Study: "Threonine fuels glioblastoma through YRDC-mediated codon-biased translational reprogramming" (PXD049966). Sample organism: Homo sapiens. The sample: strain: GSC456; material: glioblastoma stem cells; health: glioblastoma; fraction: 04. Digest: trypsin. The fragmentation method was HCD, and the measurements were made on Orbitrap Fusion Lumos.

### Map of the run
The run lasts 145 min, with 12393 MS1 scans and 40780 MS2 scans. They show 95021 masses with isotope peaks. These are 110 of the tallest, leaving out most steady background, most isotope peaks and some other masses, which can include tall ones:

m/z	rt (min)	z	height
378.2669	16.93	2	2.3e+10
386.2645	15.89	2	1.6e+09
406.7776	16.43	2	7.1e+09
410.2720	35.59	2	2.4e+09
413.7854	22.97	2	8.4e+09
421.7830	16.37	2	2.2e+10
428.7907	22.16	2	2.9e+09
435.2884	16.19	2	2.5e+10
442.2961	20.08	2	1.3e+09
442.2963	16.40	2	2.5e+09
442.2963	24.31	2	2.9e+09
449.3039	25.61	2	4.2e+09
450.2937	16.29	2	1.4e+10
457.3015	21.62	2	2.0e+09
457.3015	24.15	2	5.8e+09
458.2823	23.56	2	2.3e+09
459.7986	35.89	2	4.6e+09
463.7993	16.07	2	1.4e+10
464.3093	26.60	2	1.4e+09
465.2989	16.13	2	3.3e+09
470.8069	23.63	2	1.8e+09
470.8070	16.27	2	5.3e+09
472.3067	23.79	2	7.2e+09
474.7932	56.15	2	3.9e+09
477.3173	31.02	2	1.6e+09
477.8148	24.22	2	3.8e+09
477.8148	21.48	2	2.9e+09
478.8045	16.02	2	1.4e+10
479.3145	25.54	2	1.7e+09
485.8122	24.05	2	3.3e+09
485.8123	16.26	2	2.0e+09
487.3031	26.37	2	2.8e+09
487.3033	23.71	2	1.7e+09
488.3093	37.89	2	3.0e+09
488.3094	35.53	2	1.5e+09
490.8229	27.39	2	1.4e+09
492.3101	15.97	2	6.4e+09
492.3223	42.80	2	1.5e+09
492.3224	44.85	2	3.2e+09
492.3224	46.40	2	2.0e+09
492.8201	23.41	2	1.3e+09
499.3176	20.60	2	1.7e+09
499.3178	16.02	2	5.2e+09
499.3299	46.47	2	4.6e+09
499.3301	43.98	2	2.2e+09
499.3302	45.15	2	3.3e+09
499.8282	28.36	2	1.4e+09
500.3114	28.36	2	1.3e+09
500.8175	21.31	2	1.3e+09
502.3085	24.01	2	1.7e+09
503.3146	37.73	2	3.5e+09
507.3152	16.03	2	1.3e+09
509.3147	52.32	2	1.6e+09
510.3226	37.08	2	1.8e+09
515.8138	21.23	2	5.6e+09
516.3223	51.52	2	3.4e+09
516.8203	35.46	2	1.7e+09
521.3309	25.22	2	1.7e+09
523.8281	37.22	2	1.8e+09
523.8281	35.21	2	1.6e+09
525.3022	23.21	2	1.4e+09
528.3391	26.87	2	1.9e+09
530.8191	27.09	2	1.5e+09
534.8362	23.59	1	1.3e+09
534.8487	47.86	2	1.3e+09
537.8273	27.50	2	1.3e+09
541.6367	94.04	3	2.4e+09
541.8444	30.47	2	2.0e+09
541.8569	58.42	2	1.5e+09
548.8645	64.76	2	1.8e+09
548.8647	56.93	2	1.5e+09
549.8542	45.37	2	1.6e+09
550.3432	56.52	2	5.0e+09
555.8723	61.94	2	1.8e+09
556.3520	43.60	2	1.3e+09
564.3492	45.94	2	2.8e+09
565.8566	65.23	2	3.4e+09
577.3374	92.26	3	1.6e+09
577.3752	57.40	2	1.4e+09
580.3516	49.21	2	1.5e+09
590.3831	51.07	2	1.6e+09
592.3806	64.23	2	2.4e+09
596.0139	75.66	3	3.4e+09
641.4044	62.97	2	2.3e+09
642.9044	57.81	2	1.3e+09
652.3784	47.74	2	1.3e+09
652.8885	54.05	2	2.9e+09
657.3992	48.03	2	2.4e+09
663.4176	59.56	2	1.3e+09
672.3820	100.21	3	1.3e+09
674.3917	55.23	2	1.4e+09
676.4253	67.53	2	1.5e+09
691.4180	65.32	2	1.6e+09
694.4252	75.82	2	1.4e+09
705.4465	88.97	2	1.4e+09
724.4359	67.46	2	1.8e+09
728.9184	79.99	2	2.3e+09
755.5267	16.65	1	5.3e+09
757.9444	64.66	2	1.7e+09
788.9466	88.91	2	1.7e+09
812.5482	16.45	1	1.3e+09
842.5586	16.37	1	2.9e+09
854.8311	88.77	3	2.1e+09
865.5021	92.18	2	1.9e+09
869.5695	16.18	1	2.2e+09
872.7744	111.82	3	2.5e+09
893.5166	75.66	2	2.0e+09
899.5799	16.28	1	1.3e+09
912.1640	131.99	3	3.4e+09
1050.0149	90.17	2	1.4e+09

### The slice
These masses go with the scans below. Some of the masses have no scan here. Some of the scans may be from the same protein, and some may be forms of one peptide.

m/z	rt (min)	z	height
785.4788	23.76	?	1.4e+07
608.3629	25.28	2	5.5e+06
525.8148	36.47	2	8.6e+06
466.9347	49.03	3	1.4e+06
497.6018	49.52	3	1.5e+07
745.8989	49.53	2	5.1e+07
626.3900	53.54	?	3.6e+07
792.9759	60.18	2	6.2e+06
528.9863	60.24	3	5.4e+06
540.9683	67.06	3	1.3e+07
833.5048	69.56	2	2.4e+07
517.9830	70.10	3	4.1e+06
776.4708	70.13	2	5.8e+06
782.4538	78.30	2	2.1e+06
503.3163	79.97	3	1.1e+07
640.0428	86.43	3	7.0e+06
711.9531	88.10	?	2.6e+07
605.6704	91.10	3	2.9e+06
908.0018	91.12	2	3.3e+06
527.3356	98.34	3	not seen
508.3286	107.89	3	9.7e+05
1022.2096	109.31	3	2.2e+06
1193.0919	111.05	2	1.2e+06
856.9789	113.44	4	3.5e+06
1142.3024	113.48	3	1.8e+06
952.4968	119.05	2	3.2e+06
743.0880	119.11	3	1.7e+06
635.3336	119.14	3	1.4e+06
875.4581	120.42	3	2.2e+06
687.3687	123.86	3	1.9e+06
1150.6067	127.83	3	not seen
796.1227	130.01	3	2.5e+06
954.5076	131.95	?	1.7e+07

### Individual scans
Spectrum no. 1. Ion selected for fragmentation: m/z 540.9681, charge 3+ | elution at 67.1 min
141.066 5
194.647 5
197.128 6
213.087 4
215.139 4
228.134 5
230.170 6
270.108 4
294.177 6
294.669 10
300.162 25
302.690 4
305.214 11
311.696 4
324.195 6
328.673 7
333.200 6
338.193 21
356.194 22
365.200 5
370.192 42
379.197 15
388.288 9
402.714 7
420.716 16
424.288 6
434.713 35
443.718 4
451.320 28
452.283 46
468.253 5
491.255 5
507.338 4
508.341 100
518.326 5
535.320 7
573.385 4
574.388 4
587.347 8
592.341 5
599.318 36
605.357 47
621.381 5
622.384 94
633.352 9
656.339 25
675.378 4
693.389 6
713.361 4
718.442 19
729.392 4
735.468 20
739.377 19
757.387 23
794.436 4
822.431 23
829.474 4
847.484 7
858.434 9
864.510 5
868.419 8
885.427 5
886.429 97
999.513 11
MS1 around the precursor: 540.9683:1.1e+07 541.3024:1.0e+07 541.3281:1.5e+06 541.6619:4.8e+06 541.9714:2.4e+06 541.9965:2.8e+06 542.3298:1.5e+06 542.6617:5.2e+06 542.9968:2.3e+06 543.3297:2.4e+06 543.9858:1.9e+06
Matched peaks:
228.134,int(LN)
305.214,whole tag
311.696,y3++
424.288,a1
451.320,y1
452.283,b1
508.341,y2
535.320,b2-CH4SO
592.341,b3-CH4SO
599.318,b2
605.357,y3-NH3
622.384,y3
656.339,b3
693.389,b4-CH4SO
718.442,y4-NH3
729.392,a4
735.468,y4
739.377,b4-H2O
757.387,b4
822.431,b5-CH4SO
847.484,y5-NH3
858.434,a5
864.510,y5
868.419,b5-H2O
886.429,b5
999.513,b6
Best hit: [+304.2071]-FM[+15.9949]GTELNGK[+304.2071]
Reliability: near certain
Source protein: D-3-phosphoglycerate dehydrogenase (PHGDH, O43175)

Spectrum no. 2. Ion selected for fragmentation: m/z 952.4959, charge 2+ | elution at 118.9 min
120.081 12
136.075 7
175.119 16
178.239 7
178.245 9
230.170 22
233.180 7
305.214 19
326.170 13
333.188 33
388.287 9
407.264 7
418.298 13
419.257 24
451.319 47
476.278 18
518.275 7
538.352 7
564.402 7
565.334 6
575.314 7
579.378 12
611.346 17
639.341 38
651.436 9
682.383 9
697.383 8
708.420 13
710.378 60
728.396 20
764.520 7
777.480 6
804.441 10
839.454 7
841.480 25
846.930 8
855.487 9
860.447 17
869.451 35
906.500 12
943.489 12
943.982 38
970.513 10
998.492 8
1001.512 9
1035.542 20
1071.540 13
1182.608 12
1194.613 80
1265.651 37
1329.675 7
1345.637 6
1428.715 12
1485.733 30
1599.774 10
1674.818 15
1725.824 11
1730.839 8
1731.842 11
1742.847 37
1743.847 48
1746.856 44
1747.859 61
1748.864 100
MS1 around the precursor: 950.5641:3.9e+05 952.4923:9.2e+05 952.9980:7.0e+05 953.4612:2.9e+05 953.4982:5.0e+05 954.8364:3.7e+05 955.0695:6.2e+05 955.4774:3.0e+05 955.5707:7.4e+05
Matched peaks:
120.081,immonium F
136.075,immonium Y
175.119,y1
305.214,whole tag
326.170,int(PVE)
333.188,y3
419.257,b1
476.278,b2
575.314,y5
611.346,a3
639.341,b3
682.383,a4
710.378,b4
869.451,y7
906.500,b6
943.489,p-H2O++
943.982,p-NH3++
998.492,y8
1035.542,b7
1182.608,b8
1194.613,y10
1265.651,y11
1329.675,b9
1428.715,y12
1485.733,y13
Best hit: [+304.2071]-NGYAPVEFFLEGTR
Reliability: near certain
Source protein: Dihydroxyacetone phosphate acyltransferase (GNPAT, O15228)

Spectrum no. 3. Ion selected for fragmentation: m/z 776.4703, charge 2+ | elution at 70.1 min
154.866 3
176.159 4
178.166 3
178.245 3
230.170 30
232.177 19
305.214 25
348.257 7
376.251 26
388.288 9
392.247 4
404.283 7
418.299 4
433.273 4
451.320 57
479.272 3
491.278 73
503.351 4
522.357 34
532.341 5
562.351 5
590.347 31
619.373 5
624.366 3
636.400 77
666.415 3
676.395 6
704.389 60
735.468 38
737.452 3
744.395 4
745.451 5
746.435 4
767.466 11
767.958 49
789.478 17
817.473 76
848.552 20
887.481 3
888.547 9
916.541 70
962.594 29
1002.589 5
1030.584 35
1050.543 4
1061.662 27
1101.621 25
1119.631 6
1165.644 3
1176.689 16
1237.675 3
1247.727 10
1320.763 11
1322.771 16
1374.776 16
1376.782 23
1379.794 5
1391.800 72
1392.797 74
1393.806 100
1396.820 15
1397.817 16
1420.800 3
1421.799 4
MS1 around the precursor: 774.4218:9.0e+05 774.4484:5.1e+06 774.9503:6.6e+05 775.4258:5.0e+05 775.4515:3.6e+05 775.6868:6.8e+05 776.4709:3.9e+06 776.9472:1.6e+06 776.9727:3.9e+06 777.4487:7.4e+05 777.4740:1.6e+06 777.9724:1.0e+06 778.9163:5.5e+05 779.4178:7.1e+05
Matched peaks:
305.214,whole tag
348.257,a1
376.251,b1
451.320,y1
491.278,b2
522.357,y2
562.351,a3
590.347,b3
619.373,y3-NH3
636.400,y3
676.395,a4
704.389,b4
735.468,y4
767.466,p-H2O++
767.958,p-NH3++
789.478,a5
817.473,b5
848.552,y5
888.547,a6
916.541,b6
962.594,y6
1002.589,a7
1030.584,b7
1061.662,y7
1101.621,b8
1176.689,y8
Best hit: [+304.2071]-ADVNLVNAK[+304.2071]
Reliability: near certain
Source protein: D-3-phosphoglycerate dehydrogenase (PHGDH, O43175)

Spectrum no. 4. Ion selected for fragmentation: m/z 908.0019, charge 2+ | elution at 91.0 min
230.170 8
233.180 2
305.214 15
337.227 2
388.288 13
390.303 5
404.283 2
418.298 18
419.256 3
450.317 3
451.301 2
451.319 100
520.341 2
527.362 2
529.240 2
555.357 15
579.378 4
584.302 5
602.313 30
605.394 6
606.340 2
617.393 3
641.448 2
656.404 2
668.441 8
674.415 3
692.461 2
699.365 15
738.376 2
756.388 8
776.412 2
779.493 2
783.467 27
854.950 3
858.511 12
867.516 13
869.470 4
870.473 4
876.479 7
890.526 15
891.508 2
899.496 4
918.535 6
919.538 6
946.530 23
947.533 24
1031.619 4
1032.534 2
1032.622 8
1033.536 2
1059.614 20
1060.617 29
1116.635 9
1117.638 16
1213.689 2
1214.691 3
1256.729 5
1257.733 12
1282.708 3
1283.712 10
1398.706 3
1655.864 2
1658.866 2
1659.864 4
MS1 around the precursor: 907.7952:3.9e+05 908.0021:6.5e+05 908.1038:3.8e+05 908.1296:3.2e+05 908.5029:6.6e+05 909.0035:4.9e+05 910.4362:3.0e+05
Matched peaks:
305.214,whole tag
390.303,a1
418.298,b1
451.319,y1
527.362,a2
529.240,int(HLDY)
555.357,b2
584.302,y2-H2O
602.313,y2
668.441,b3
699.365,y3
738.376,y4-H2O
756.388,y4
783.467,b4
869.470,y5
870.473,y5 13C
918.535,a5
919.538,a5 13C
946.530,b5
947.533,b5 13C
1031.619,a6
1032.534,y6
1033.536,y6 13C
1059.614,b6
1116.635,b7
1213.689,b8
Best hit: [+304.2071]-LHLDYIGPC[+47.9847]K[+304.2071]
Reliability: very likely
Source protein: SPARC (SPARC, P09486)

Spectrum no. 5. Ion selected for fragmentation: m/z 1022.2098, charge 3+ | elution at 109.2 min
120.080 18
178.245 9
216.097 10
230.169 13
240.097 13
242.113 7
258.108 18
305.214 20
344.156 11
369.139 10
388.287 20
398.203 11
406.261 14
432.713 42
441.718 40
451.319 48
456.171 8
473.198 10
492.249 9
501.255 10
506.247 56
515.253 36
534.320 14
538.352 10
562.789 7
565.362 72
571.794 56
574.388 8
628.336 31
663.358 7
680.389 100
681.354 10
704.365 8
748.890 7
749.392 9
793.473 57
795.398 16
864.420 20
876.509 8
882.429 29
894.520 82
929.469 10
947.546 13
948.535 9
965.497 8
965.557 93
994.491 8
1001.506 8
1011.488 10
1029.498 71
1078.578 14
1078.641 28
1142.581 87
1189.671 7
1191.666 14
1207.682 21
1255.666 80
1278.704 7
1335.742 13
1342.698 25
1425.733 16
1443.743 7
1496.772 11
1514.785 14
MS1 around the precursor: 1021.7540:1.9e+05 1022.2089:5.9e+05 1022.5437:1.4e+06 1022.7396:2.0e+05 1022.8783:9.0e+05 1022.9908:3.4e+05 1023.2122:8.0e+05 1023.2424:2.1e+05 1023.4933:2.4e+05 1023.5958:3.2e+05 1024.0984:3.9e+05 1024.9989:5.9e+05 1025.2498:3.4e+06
Matched peaks:
120.080,immonium F
216.097,int(SQ)
240.097,int(QE-H2O)
258.108,int(QE)
305.214,whole tag
344.156,int(SQQ)
406.261,b1
451.319,y1
473.198,int(SQQE)
534.320,b2
565.362,y2
680.389,y3
681.354,b3
793.473,y4
795.398,b4
864.420,b5-H2O
876.509,y5-H2O
882.429,b5
894.520,y5
947.546,y6-H2O
948.535,y6-NH3
965.497,b6-CH4SO
965.557,y6
1001.506,a6
1011.488,b6-H2O
1029.498,b6
1078.578,b7-CH4SO
1078.641,y7
1142.581,b7
1189.671,y8-H2O
1191.666,b8-CH4SO
1207.682,y8
1255.666,b8
1278.704,b9-CH4SO
1335.742,y9
1342.698,b9
1425.733,b10-H2O
1443.743,b10
1496.772,b11-H2O
1514.785,b11
Best hit: [+304.2071]-TQM[+15.9949]NSFLLSTASQQEIATLDNK[+304.2071]
Reliability: near certain
Source protein: SWI/SNF-related matrix-associated actin-dependent regulator of chromatin subfamily D member 1 (SMARCD1, Q96GM5)

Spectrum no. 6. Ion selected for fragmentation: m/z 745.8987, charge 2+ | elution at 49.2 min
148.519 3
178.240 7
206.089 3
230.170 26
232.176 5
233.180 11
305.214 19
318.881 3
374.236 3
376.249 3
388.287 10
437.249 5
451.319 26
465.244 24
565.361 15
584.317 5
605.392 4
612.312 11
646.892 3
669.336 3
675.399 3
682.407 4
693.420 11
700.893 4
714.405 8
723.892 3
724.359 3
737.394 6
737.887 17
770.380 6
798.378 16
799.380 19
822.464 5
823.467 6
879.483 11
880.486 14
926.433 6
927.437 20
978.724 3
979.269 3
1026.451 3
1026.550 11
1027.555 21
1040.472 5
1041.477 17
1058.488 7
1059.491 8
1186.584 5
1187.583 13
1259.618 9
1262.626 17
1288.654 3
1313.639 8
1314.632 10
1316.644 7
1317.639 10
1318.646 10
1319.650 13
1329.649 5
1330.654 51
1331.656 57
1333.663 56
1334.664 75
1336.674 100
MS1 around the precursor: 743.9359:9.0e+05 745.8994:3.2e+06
Matched peaks:
305.214,whole tag
437.249,a1
451.319,y1
465.244,b1
565.361,y2
584.317,a2
612.312,b2
669.336,b3
693.420,y3
770.380,a4
798.378,b4
822.464,y4
879.483,y5
926.433,b5
1026.550,y6
1040.472,b6
Best hit: [+304.2071]-C[+57.0215]FGEQNK[+304.2071]
Reliability: near certain
Source protein: Aminoacyl tRNA synthase complex-interacting multifunctional protein 2 (AIMP2, Q13155)

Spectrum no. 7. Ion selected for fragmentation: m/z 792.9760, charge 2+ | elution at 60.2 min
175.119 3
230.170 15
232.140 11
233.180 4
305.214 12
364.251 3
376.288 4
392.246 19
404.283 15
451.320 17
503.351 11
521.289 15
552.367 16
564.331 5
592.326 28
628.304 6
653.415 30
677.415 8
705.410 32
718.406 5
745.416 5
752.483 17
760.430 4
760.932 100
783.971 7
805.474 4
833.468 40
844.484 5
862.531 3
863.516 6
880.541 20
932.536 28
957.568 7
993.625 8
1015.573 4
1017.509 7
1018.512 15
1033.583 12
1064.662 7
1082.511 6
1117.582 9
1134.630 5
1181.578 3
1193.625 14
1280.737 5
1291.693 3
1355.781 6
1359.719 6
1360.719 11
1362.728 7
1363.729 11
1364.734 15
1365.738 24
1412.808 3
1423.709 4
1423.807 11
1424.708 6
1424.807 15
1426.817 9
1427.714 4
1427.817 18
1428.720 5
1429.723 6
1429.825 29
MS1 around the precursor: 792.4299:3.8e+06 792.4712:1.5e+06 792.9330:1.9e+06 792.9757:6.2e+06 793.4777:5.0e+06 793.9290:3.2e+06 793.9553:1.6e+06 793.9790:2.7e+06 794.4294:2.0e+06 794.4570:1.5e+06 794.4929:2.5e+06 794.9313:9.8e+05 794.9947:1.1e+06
Matched peaks:
305.214,whole tag
364.251,a1
392.246,b1
451.320,y1
521.289,b2
552.367,y2
564.331,a3
592.326,b3
653.415,y3
677.415,a4
705.410,b4
752.483,y4
783.971,p-H2O++
805.474,a5
833.468,b5
862.531,y5-H2O
863.516,y5-NH3
880.541,y5
932.536,b6
993.625,y6
1015.573,b7-H2O
1033.583,b7
1064.662,y7
1134.630,b8
Best hit: [+304.2071]-SEAIQVTTK[+304.2071]
Reliability: near certain
Source protein: Dihydroxyacetone phosphate acyltransferase (GNPAT, O15228)

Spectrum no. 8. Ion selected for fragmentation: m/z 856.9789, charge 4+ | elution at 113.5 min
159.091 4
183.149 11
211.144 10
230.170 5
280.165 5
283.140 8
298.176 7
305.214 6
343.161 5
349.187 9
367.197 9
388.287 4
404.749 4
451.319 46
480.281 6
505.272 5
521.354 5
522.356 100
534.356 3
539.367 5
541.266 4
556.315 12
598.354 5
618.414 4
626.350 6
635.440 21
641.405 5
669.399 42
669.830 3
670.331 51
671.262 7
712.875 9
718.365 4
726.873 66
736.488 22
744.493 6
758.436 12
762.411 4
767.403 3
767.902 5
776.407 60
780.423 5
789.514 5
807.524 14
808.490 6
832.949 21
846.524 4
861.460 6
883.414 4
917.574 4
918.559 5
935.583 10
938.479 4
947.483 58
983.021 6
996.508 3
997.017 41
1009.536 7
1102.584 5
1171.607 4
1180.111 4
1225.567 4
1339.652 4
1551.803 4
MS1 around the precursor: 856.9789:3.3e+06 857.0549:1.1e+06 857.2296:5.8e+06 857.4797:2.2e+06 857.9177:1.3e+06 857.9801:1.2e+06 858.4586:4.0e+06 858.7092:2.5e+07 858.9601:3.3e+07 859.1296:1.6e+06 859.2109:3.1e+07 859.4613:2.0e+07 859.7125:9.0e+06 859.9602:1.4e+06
Matched peaks:
183.149,int(LP-CO)
211.144,int(LP)
280.165,int(PIS-H2O)
298.176,int(PIS)
305.214,whole tag
343.161,int(LGGD)
451.319,y1
505.272,b6++
522.356,y2
556.315,b2
618.414,y3-NH3
626.350,int(PISSIQ)
635.440,y3
641.405,a3
669.399,b3
670.331,b9++
671.262,int(PQDSQD)
718.365,b10-NH3++
726.873,b10++
736.488,y4
767.403,b11-H2O++
767.902,b11-H2O++ 13C
776.407,b11++
789.514,y5-H2O
807.524,y5
832.949,b12++
861.460,b13++
917.574,y6-H2O
918.559,y6-NH3
935.583,y6
938.479,b15-H2O++
947.483,b15++
997.017,b16++
1009.536,b6
1180.111,b20-H2O++
1339.652,b9
1551.803,b11
Best hit: [+304.2071]-NHLPQDSQDLVLGGDVPISSIQATIAK[+304.2071]
Reliability: near certain
Source protein: Tyrosine-protein phosphatase non-receptor type 23 (PTPN23, Q9H3S7)

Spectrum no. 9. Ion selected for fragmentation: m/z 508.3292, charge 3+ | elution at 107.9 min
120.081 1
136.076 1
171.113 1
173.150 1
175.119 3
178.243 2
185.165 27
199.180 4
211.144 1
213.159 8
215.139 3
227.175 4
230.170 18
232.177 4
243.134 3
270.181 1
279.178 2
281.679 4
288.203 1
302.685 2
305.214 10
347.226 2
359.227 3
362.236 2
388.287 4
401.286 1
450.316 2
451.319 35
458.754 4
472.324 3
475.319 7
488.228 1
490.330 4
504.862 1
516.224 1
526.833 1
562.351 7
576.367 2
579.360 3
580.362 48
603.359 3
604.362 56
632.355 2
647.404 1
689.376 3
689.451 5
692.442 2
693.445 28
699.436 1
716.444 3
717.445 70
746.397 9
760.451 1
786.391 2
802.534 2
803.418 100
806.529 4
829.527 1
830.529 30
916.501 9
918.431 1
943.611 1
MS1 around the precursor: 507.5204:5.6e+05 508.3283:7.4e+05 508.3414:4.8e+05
Matched peaks:
199.180,int(IL-CO)
215.139,int(IE-CO)
227.175,int(IL)
243.134,int(IE)
281.679,y2-H2O++
305.214,whole tag
347.226,y3++
362.236,b1
451.319,y1
475.319,b2
562.351,y2-H2O
576.367,a3
580.362,y2
604.362,b3
689.451,a4
693.445,y3
699.436,b4-H2O
717.445,b4
802.534,a5
806.529,y4
830.529,b5
943.611,b6
Best hit: [+304.2071]-GIEILLEK[+304.2071]
Reliability: near certain
Source protein: Pumilio homolog 3 (PUM3, Q15397)

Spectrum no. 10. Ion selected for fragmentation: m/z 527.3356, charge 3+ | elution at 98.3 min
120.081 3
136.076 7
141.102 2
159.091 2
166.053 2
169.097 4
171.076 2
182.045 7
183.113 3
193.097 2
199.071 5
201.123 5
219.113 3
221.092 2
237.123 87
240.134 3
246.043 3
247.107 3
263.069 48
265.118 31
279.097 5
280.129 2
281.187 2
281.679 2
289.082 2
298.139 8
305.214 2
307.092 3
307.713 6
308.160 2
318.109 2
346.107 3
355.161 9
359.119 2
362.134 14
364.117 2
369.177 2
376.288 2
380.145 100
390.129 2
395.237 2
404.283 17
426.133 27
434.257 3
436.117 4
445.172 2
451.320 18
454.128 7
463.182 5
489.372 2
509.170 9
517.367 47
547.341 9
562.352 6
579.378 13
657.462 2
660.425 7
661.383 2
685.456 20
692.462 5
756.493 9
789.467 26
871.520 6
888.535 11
Matched peaks:
281.679,y2-NH3++
305.214,whole tag
434.257,b1
451.320,y1
547.341,b2
562.352,y2-NH3
579.378,y2
660.425,b3
692.462,y3
789.467,b4
888.535,b5
Best hit: [+304.2071]-EIIEVLQK[+304.2071]
Reliability: near certain
Source protein: Pumilio homolog 3 (PUM3, Q15397)

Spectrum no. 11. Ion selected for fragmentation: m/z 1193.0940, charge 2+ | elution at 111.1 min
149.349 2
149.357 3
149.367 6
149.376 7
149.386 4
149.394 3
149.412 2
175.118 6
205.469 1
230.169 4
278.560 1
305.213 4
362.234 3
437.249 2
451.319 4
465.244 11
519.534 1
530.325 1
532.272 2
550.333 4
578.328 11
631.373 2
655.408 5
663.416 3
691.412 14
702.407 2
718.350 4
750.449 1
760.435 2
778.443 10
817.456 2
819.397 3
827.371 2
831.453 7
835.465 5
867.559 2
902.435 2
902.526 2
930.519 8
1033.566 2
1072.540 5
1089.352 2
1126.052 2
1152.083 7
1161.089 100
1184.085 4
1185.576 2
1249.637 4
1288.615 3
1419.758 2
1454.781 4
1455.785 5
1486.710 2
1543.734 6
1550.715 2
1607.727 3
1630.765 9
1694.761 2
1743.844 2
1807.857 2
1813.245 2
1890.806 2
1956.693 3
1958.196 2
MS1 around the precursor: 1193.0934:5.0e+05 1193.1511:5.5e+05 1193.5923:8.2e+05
Matched peaks:
175.118,y1
305.213,whole tag
437.249,a1
465.244,b1
532.272,y4
550.333,a2
578.328,b2
663.416,a3
691.412,b3
718.350,y5
750.449,a4
760.435,b4-H2O
778.443,b4
817.456,b5-H2O
819.397,y6
835.465,b5
902.435,y7-CH4SO
1033.566,b7
1072.540,y9-CH4SO
1161.089,p-CH4SO++
1184.085,p-H2O++
1249.637,b9
1288.615,y11-CH4SO
1486.710,y13-CH4SO
1543.734,y14-CH4SO
1550.715,y13
1607.727,y14
1630.765,y15-CH4SO
1694.761,y15
1743.844,y16-CH4SO
1807.857,y16
Best hit: [+304.2071]-C[+57.0215]LLSGPTSEGLM[+15.9949]TWELDR
Reliability: near certain
Source protein: GPI-anchor transamidase component PIGS (PIGS, Q96S52)

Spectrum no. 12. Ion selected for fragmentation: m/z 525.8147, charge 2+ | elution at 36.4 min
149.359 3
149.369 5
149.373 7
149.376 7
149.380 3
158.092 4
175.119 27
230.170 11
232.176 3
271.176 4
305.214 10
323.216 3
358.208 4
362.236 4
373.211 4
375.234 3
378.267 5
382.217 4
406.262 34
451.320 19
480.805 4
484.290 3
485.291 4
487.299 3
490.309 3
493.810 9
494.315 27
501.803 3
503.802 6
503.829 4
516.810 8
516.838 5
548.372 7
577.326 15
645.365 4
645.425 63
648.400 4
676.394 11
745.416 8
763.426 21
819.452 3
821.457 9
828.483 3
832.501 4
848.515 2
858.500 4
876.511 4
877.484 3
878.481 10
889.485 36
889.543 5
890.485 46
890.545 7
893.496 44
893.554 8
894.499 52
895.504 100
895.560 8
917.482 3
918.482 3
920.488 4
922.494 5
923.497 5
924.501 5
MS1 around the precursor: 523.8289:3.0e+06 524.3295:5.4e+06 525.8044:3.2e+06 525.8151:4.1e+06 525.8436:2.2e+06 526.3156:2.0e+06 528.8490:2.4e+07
Matched peaks:
158.092,y1-NH3
175.119,y1
271.176,y2-NH3
305.214,whole tag
358.208,y3-NH3
375.234,y3
378.267,a1
406.262,b1
516.810,p-H2O++
577.326,b3
645.365,y6
648.400,a4
676.394,b4
745.416,b5-H2O
763.426,b5
848.515,a6
858.500,b6-H2O
876.511,b6
Best hit: [+304.2071]-TGNVSIR
Reliability: very likely
Source protein: Small ribosomal subunit protein uS17 (RPS11, P62280)

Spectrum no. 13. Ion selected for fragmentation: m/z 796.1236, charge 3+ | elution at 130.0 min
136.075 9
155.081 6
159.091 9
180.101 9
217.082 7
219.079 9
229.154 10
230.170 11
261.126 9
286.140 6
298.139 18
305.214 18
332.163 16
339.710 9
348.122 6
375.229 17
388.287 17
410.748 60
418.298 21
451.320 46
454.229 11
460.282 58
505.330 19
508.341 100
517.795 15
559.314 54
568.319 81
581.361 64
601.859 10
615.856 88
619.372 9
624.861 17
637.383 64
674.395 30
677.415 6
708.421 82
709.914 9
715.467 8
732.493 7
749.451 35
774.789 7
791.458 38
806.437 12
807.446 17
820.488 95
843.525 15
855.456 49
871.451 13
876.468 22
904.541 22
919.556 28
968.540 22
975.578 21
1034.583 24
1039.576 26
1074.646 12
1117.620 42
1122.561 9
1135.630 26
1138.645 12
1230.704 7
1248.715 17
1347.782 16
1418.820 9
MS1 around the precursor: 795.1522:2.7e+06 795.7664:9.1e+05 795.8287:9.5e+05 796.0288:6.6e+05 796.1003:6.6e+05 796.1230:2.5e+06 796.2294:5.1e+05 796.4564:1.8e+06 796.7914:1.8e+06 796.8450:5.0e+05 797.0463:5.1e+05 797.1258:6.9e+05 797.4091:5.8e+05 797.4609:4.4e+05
Matched peaks:
136.075,immonium Y
217.082,int(DT)
219.079,int(M[+15.9949]A)
261.126,int(IM[+15.9949])
286.140,int(AVD)
305.214,whole tag
332.163,int(AIM[+15.9949])
348.122,int(M[+15.9949]AE)
418.298,b1
451.320,y1
454.229,int(PAAVD)
508.341,y2
581.361,b2
619.372,y3-H2O
637.383,y3
708.421,y4
749.451,b4
774.789,p-CH4SO+++
791.458,y5-CH4SO
820.488,b5
855.456,y5
904.541,y6-CH4SO
919.556,b6
968.540,y6
975.578,y7-CH4SO
1034.583,b7
1039.576,y7
1074.646,y8-CH4SO
1117.620,b8-H2O
1135.630,b8
1138.645,y8
1230.704,b9-H2O
1248.715,b9
1347.782,b10
1418.820,b11
Best hit: [+304.2071]-LYPAAVDTIVAIM[+15.9949]AEGK[+304.2071]
Reliability: near certain
Source protein: Malignant T-cell-amplified sequence 1 (MCTS1, Q9ULC4)

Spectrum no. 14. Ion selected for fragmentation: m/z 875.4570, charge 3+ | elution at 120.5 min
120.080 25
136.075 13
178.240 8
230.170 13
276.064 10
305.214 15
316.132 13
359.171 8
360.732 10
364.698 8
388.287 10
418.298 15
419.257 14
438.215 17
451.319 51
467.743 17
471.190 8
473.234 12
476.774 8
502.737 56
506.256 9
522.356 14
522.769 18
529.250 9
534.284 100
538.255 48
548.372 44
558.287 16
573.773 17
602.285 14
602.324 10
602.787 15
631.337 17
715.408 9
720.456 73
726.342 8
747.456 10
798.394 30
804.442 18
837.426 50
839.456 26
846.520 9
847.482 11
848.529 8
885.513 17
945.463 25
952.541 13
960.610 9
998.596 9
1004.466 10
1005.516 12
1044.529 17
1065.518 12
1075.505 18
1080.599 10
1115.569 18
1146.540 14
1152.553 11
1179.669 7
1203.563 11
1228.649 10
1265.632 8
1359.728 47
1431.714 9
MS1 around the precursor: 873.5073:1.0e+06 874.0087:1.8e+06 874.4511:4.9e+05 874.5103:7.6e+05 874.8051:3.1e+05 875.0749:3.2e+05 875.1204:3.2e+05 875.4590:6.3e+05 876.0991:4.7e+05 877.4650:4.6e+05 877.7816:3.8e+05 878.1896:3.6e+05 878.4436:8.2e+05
Matched peaks:
305.214,whole tag
602.324,y6
715.408,y7
837.426,b5
885.513,y9
998.596,y10
1005.516,b7
1152.553,b8
1265.632,b9
1359.728,y13
Best hit: [+304.2071]-TQTSDPAM[+15.9949]LPTM[+31.9898]IGLLAEAGVR
Reliability: toss-up
Source protein: D-3-phosphoglycerate dehydrogenase (PHGDH, O43175), if the peptide is right

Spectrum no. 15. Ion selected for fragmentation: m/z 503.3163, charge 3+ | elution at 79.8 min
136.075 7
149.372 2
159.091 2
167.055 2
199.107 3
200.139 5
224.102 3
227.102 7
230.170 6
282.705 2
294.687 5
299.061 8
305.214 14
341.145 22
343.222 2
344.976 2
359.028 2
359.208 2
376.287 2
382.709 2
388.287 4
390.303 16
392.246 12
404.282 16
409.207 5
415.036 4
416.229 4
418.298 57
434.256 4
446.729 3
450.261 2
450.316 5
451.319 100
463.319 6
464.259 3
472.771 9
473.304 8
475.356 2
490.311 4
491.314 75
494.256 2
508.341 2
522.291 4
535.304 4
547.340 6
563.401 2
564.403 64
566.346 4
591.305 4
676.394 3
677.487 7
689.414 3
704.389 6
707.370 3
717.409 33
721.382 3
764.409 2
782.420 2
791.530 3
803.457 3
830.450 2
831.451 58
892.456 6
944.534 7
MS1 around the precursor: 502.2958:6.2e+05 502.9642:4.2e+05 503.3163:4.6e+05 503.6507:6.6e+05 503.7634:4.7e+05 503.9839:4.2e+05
Matched peaks:
199.107,int(PE-CO)
227.102,int(PE)
282.705,y2++
305.214,whole tag
341.145,int(PEN)
392.246,b1
451.319,y1
463.319,a2
473.304,b2-H2O
491.314,b2
564.403,y2
677.487,y3
689.414,a4
717.409,b4
791.530,y4
803.457,a5
831.451,b5
944.534,b6
Best hit: [+304.2071]-SVPENLLK[+304.2071]
Reliability: near certain
Source protein: Aminoacyl tRNA synthase complex-interacting multifunctional protein 2 (AIMP2, Q13155)

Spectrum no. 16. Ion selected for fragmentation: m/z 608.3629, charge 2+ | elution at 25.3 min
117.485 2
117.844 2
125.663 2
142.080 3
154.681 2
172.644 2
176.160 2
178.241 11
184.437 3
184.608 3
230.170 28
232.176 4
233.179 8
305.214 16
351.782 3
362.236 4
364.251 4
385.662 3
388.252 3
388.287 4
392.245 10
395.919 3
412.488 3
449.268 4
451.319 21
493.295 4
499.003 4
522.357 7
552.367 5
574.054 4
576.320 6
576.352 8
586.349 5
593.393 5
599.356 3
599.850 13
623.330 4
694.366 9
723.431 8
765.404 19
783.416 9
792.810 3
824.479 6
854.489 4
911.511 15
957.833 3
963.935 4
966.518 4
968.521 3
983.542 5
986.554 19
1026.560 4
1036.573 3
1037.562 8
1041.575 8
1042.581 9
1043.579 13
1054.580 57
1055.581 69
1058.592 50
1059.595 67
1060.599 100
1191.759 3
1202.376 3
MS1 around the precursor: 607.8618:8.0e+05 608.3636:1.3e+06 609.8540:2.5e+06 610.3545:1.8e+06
Matched peaks:
305.214,whole tag
362.236,b1
449.268,b2
451.319,y1
522.357,y2
593.393,y3
599.356,p-H2O++
599.850,p-NH3++
623.330,b4
694.366,b5
765.404,b6
854.489,y6
Best hit: [+304.2071]-GSSSAAK[+304.2071]
Reliability: toss-up
Source protein: Adhesion G protein-coupled receptor L1 (ADGRL1, O94910), if the peptide is right

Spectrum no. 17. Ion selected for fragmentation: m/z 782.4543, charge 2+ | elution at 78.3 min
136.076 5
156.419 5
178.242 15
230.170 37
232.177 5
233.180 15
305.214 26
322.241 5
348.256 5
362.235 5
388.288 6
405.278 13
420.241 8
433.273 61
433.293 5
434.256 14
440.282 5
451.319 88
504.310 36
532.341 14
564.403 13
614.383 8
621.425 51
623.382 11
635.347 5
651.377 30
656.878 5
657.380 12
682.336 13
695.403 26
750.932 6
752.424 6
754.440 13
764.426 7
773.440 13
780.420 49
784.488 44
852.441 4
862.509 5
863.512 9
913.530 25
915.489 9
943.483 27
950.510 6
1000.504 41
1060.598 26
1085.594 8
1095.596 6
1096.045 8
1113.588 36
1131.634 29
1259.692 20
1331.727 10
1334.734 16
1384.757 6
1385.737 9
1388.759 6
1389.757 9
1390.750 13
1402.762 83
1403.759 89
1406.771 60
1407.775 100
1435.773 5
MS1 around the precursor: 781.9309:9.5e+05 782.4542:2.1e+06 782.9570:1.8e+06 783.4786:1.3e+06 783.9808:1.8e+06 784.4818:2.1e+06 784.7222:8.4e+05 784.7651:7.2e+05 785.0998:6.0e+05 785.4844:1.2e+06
Matched peaks:
136.076,immonium Y
305.214,whole tag
405.278,a1
433.273,b1
451.319,y1
504.310,b2
564.403,y2
621.425,y3
623.382,a3
651.377,b3
752.424,a4
780.420,b4
784.488,y4
913.530,y5
915.489,a5
943.483,b5
1000.504,b6
1060.598,y6
1085.594,a7
1113.588,b7
1131.634,y7
Best hit: [+304.2071]-QAFEYGIK[+304.2071]
Reliability: near certain
Source protein: Proprotein convertase subtilisin/kexin type 6 (PCSK6, P29122)

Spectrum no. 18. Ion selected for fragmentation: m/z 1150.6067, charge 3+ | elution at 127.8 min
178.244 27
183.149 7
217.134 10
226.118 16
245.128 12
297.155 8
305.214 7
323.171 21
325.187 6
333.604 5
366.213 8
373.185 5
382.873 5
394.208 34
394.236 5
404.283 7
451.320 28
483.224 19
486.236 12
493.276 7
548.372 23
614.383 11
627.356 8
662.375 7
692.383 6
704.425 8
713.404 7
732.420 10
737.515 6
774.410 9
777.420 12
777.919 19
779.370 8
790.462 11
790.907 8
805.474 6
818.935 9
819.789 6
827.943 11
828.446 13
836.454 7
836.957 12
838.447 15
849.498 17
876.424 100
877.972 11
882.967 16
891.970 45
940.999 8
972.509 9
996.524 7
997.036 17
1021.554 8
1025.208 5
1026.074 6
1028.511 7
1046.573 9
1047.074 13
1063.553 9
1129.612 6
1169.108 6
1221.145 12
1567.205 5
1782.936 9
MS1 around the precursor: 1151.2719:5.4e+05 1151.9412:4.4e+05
Matched peaks: none made
Best hit: unknown

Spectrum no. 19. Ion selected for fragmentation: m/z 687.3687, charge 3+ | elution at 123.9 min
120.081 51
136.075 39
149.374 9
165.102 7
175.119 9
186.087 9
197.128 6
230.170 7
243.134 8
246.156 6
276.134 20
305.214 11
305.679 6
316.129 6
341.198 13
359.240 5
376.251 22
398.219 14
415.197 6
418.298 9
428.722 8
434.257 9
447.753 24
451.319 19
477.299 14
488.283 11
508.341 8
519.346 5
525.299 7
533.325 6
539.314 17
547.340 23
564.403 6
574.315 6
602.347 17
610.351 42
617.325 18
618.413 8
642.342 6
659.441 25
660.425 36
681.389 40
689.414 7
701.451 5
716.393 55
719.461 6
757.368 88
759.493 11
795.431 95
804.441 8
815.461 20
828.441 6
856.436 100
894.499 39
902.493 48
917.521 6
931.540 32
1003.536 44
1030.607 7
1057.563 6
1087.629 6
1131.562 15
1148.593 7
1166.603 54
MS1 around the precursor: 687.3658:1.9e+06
Matched peaks:
136.075,immonium Y
175.119,y1
186.087,int(AN)
243.134,int(EL)
246.156,y2
305.214,whole tag
359.240,y3
376.251,b1
488.283,y4
539.314,b2
610.351,b3
617.325,y5
681.389,b4
716.393,y6
795.431,b5
815.461,y7
894.499,b6
902.493,y8
1003.536,y9
1057.563,b7
1148.593,y10-H2O
1166.603,y10
Best hit: [+304.2071]-AYAANVYTSVVEELAR
Reliability: near certain
Source protein: Epididymis-specific alpha-mannosidase (MAN2B2, Q9Y2E5)

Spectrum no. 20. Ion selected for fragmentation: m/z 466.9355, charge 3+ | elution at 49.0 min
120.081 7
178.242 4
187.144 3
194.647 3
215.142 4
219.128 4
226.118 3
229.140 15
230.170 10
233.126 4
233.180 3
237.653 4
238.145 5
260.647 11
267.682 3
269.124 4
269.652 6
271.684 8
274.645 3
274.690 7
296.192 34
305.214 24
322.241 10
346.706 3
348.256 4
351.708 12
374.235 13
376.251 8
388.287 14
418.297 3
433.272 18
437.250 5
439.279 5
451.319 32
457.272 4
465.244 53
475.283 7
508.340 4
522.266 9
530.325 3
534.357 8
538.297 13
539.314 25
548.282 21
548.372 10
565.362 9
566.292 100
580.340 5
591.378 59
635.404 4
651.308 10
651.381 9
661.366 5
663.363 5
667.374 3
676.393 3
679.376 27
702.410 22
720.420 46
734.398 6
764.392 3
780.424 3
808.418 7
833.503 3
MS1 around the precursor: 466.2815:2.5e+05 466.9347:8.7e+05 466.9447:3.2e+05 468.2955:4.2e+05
Matched peaks:
267.682,y2++
296.192,y3++
305.214,whole tag
351.708,y4-H2O++
437.250,a1
451.319,y1
465.244,b1
534.357,y2
538.297,a2
548.282,b2-H2O
566.292,b2
591.378,y3
651.381,a3
661.366,b3-H2O
679.376,b3
702.410,y4-H2O
720.420,y4
780.424,a4
808.418,b4
833.503,y5
Best hit: [+304.2071]-C[+57.0215]TLEGT[-18.0106]K[+304.2071]
Reliability: very likely
Source protein: SPARC (SPARC, P09486)

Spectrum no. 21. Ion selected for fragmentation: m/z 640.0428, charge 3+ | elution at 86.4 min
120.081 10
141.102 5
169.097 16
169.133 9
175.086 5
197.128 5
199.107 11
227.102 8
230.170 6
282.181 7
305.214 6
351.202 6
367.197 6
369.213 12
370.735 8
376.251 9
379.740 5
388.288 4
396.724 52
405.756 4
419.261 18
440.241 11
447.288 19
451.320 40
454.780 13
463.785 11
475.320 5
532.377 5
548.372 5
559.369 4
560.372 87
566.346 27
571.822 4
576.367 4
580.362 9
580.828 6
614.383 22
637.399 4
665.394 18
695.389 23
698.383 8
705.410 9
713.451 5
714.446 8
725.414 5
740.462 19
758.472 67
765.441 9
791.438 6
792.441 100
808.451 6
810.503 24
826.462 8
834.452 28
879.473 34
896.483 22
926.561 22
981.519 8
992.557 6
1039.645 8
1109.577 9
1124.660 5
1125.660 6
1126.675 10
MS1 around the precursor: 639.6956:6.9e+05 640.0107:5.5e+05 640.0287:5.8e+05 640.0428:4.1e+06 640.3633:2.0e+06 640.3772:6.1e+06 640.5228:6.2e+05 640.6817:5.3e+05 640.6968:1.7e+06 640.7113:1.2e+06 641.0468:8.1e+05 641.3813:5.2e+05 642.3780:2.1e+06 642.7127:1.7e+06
Matched peaks:
141.102,int(PA-CO)
169.097,int(PA)
199.107,int(PT)
227.102,int(PE)
282.181,int(ALP)
305.214,whole tag
367.197,int(PTPA)
369.213,int(PALS)
376.251,b1
396.724,y4++
440.241,y5++
447.288,b2
451.320,y1
532.377,a3
560.372,b3
566.346,y2
571.822,y8-H2O++
580.828,y8++
695.389,y3
740.462,b5-H2O
758.472,b5
792.441,y4
879.473,y5
926.561,b7
992.557,y6
1039.645,b8
1126.675,b9
Best hit: [+304.2071]-AALPTPALSPEDK[+304.2071]
Reliability: near certain
Source protein: Tyrosine-protein phosphatase non-receptor type 23 (PTPN23, Q9H3S7)

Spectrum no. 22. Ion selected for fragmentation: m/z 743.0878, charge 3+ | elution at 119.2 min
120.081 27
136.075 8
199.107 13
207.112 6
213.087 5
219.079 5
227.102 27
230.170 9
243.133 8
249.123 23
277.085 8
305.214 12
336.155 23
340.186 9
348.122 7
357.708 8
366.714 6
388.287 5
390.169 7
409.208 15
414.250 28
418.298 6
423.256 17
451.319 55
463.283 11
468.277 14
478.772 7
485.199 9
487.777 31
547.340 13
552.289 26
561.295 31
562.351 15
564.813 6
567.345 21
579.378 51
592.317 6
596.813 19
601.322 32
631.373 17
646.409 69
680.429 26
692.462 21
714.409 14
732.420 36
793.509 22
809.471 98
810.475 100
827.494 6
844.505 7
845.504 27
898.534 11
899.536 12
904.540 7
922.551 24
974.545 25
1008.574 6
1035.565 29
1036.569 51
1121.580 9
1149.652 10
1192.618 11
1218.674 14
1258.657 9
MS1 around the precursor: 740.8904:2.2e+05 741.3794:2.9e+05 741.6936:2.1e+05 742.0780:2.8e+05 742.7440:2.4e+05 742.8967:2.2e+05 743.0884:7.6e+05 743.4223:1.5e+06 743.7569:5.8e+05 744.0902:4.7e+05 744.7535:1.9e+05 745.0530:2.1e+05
Matched peaks:
305.214,whole tag
348.122,int(EM[+15.9949]A)
390.169,int(IEM[+15.9949])
451.319,y1
463.283,b2
562.351,y2-NH3
579.378,y2
631.373,b4
692.462,y3
714.409,b5-H2O
732.420,b5
793.509,y4
827.494,b6-H2O
845.504,b6
904.540,y5-H2O
922.551,y5
974.545,b7
1121.580,b8
1192.618,b9
Best hit: [+304.2071]-ASPATIEM[+15.9949]AIETLQK[+304.2071]
Reliability: near certain
Source protein: Transcription factor RFX3 (RFX3, P48380)

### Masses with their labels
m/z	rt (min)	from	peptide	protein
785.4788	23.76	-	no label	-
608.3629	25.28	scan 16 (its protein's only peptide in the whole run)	[+304.2071]-GSSSAAK[+304.2071] (only a guess)	ADGRL1, if the peptide is right (rests on one peptide)
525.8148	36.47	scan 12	[+304.2071]-TGNVSIR	RPS11
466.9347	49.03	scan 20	[+304.2071]-C[+57.0215]TLEGT[-18.0106]K[+304.2071]	SPARC
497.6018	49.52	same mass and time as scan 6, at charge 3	[+304.2071]-C[+57.0215]FGEQNK[+304.2071]	AIMP2
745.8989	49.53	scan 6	[+304.2071]-C[+57.0215]FGEQNK[+304.2071]	AIMP2
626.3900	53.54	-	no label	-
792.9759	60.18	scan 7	[+304.2071]-SEAIQVTTK[+304.2071]	GNPAT
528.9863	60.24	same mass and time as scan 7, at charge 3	[+304.2071]-SEAIQVTTK[+304.2071]	GNPAT
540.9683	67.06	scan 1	[+304.2071]-FM[+15.9949]GTELNGK[+304.2071]	PHGDH
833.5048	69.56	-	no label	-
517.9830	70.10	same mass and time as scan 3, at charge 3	[+304.2071]-ADVNLVNAK[+304.2071]	PHGDH
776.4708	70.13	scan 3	[+304.2071]-ADVNLVNAK[+304.2071]	PHGDH
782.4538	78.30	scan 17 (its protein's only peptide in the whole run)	[+304.2071]-QAFEYGIK[+304.2071]	PCSK6 (rests on one peptide)
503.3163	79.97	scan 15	[+304.2071]-SVPENLLK[+304.2071]	AIMP2
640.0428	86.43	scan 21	[+304.2071]-AALPTPALSPEDK[+304.2071]	PTPN23
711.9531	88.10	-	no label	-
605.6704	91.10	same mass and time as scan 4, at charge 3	[+304.2071]-LHLDYIGPC[+47.9847]K[+304.2071]	SPARC
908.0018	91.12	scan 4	[+304.2071]-LHLDYIGPC[+47.9847]K[+304.2071]	SPARC
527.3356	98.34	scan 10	[+304.2071]-EIIEVLQK[+304.2071]	PUM3
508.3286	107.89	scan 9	[+304.2071]-GIEILLEK[+304.2071]	PUM3
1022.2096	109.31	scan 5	[+304.2071]-TQM[+15.9949]NSFLLSTASQQEIATLDNK[+304.2071]	SMARCD1
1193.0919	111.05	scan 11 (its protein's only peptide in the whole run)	[+304.2071]-C[+57.0215]LLSGPTSEGLM[+15.9949]TWELDR	PIGS (rests on one peptide)
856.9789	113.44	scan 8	[+304.2071]-NHLPQDSQDLVLGGDVPISSIQATIAK[+304.2071]	PTPN23
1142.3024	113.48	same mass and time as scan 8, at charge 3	[+304.2071]-NHLPQDSQDLVLGGDVPISSIQATIAK[+304.2071]	PTPN23
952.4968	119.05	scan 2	[+304.2071]-NGYAPVEFFLEGTR	GNPAT
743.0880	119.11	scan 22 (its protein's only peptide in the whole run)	[+304.2071]-ASPATIEM[+15.9949]AIETLQK[+304.2071]	RFX3 (rests on one peptide)
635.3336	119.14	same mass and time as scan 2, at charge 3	[+304.2071]-NGYAPVEFFLEGTR	GNPAT
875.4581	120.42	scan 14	[+304.2071]-TQTSDPAM[+15.9949]LPTM[+31.9898]IGLLAEAGVR (only a guess)	PHGDH, if the peptide is right
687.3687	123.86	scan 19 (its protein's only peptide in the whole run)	[+304.2071]-AYAANVYTSVVEELAR	MAN2B2 (rests on one peptide)
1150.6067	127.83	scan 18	no label	-
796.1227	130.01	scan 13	[+304.2071]-LYPAAVDTIVAIM[+15.9949]AEGK[+304.2071]	MCTS1
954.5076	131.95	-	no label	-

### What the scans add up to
- Scans 1 and 3: 2 peptides of D-3-phosphoglycerate dehydrogenase (PHGDH, O43175). These scans cover residues 138-146 and 386-394 of its 533 residues. Scan 14 may belong here too.
- Scans 2 and 7: 2 peptides of Dihydroxyacetone phosphate acyltransferase (GNPAT, O15228). These scans cover residues 233-246 and 546-554 of its 680 residues.
- Scans 4 and 20: 2 peptides of SPARC (SPARC, P09486). These scans cover residues 130-136 and 141-150 of its 303 residues.
- Scans 6 and 15: 2 peptides of Aminoacyl tRNA synthase complex-interacting multifunctional protein 2 (AIMP2, Q13155). These scans cover residues 160-174 of its 320 residues.
- Scans 8 and 21: 2 peptides of Tyrosine-protein phosphatase non-receptor type 23 (PTPN23, Q9H3S7). These scans cover residues 538-550 and 1478-1504 of its 1636 residues.
- Scans 9 and 10: 2 peptides of Pumilio homolog 3 (PUM3, Q15397). These scans cover residues 457-464 and 638-645 of its 648 residues.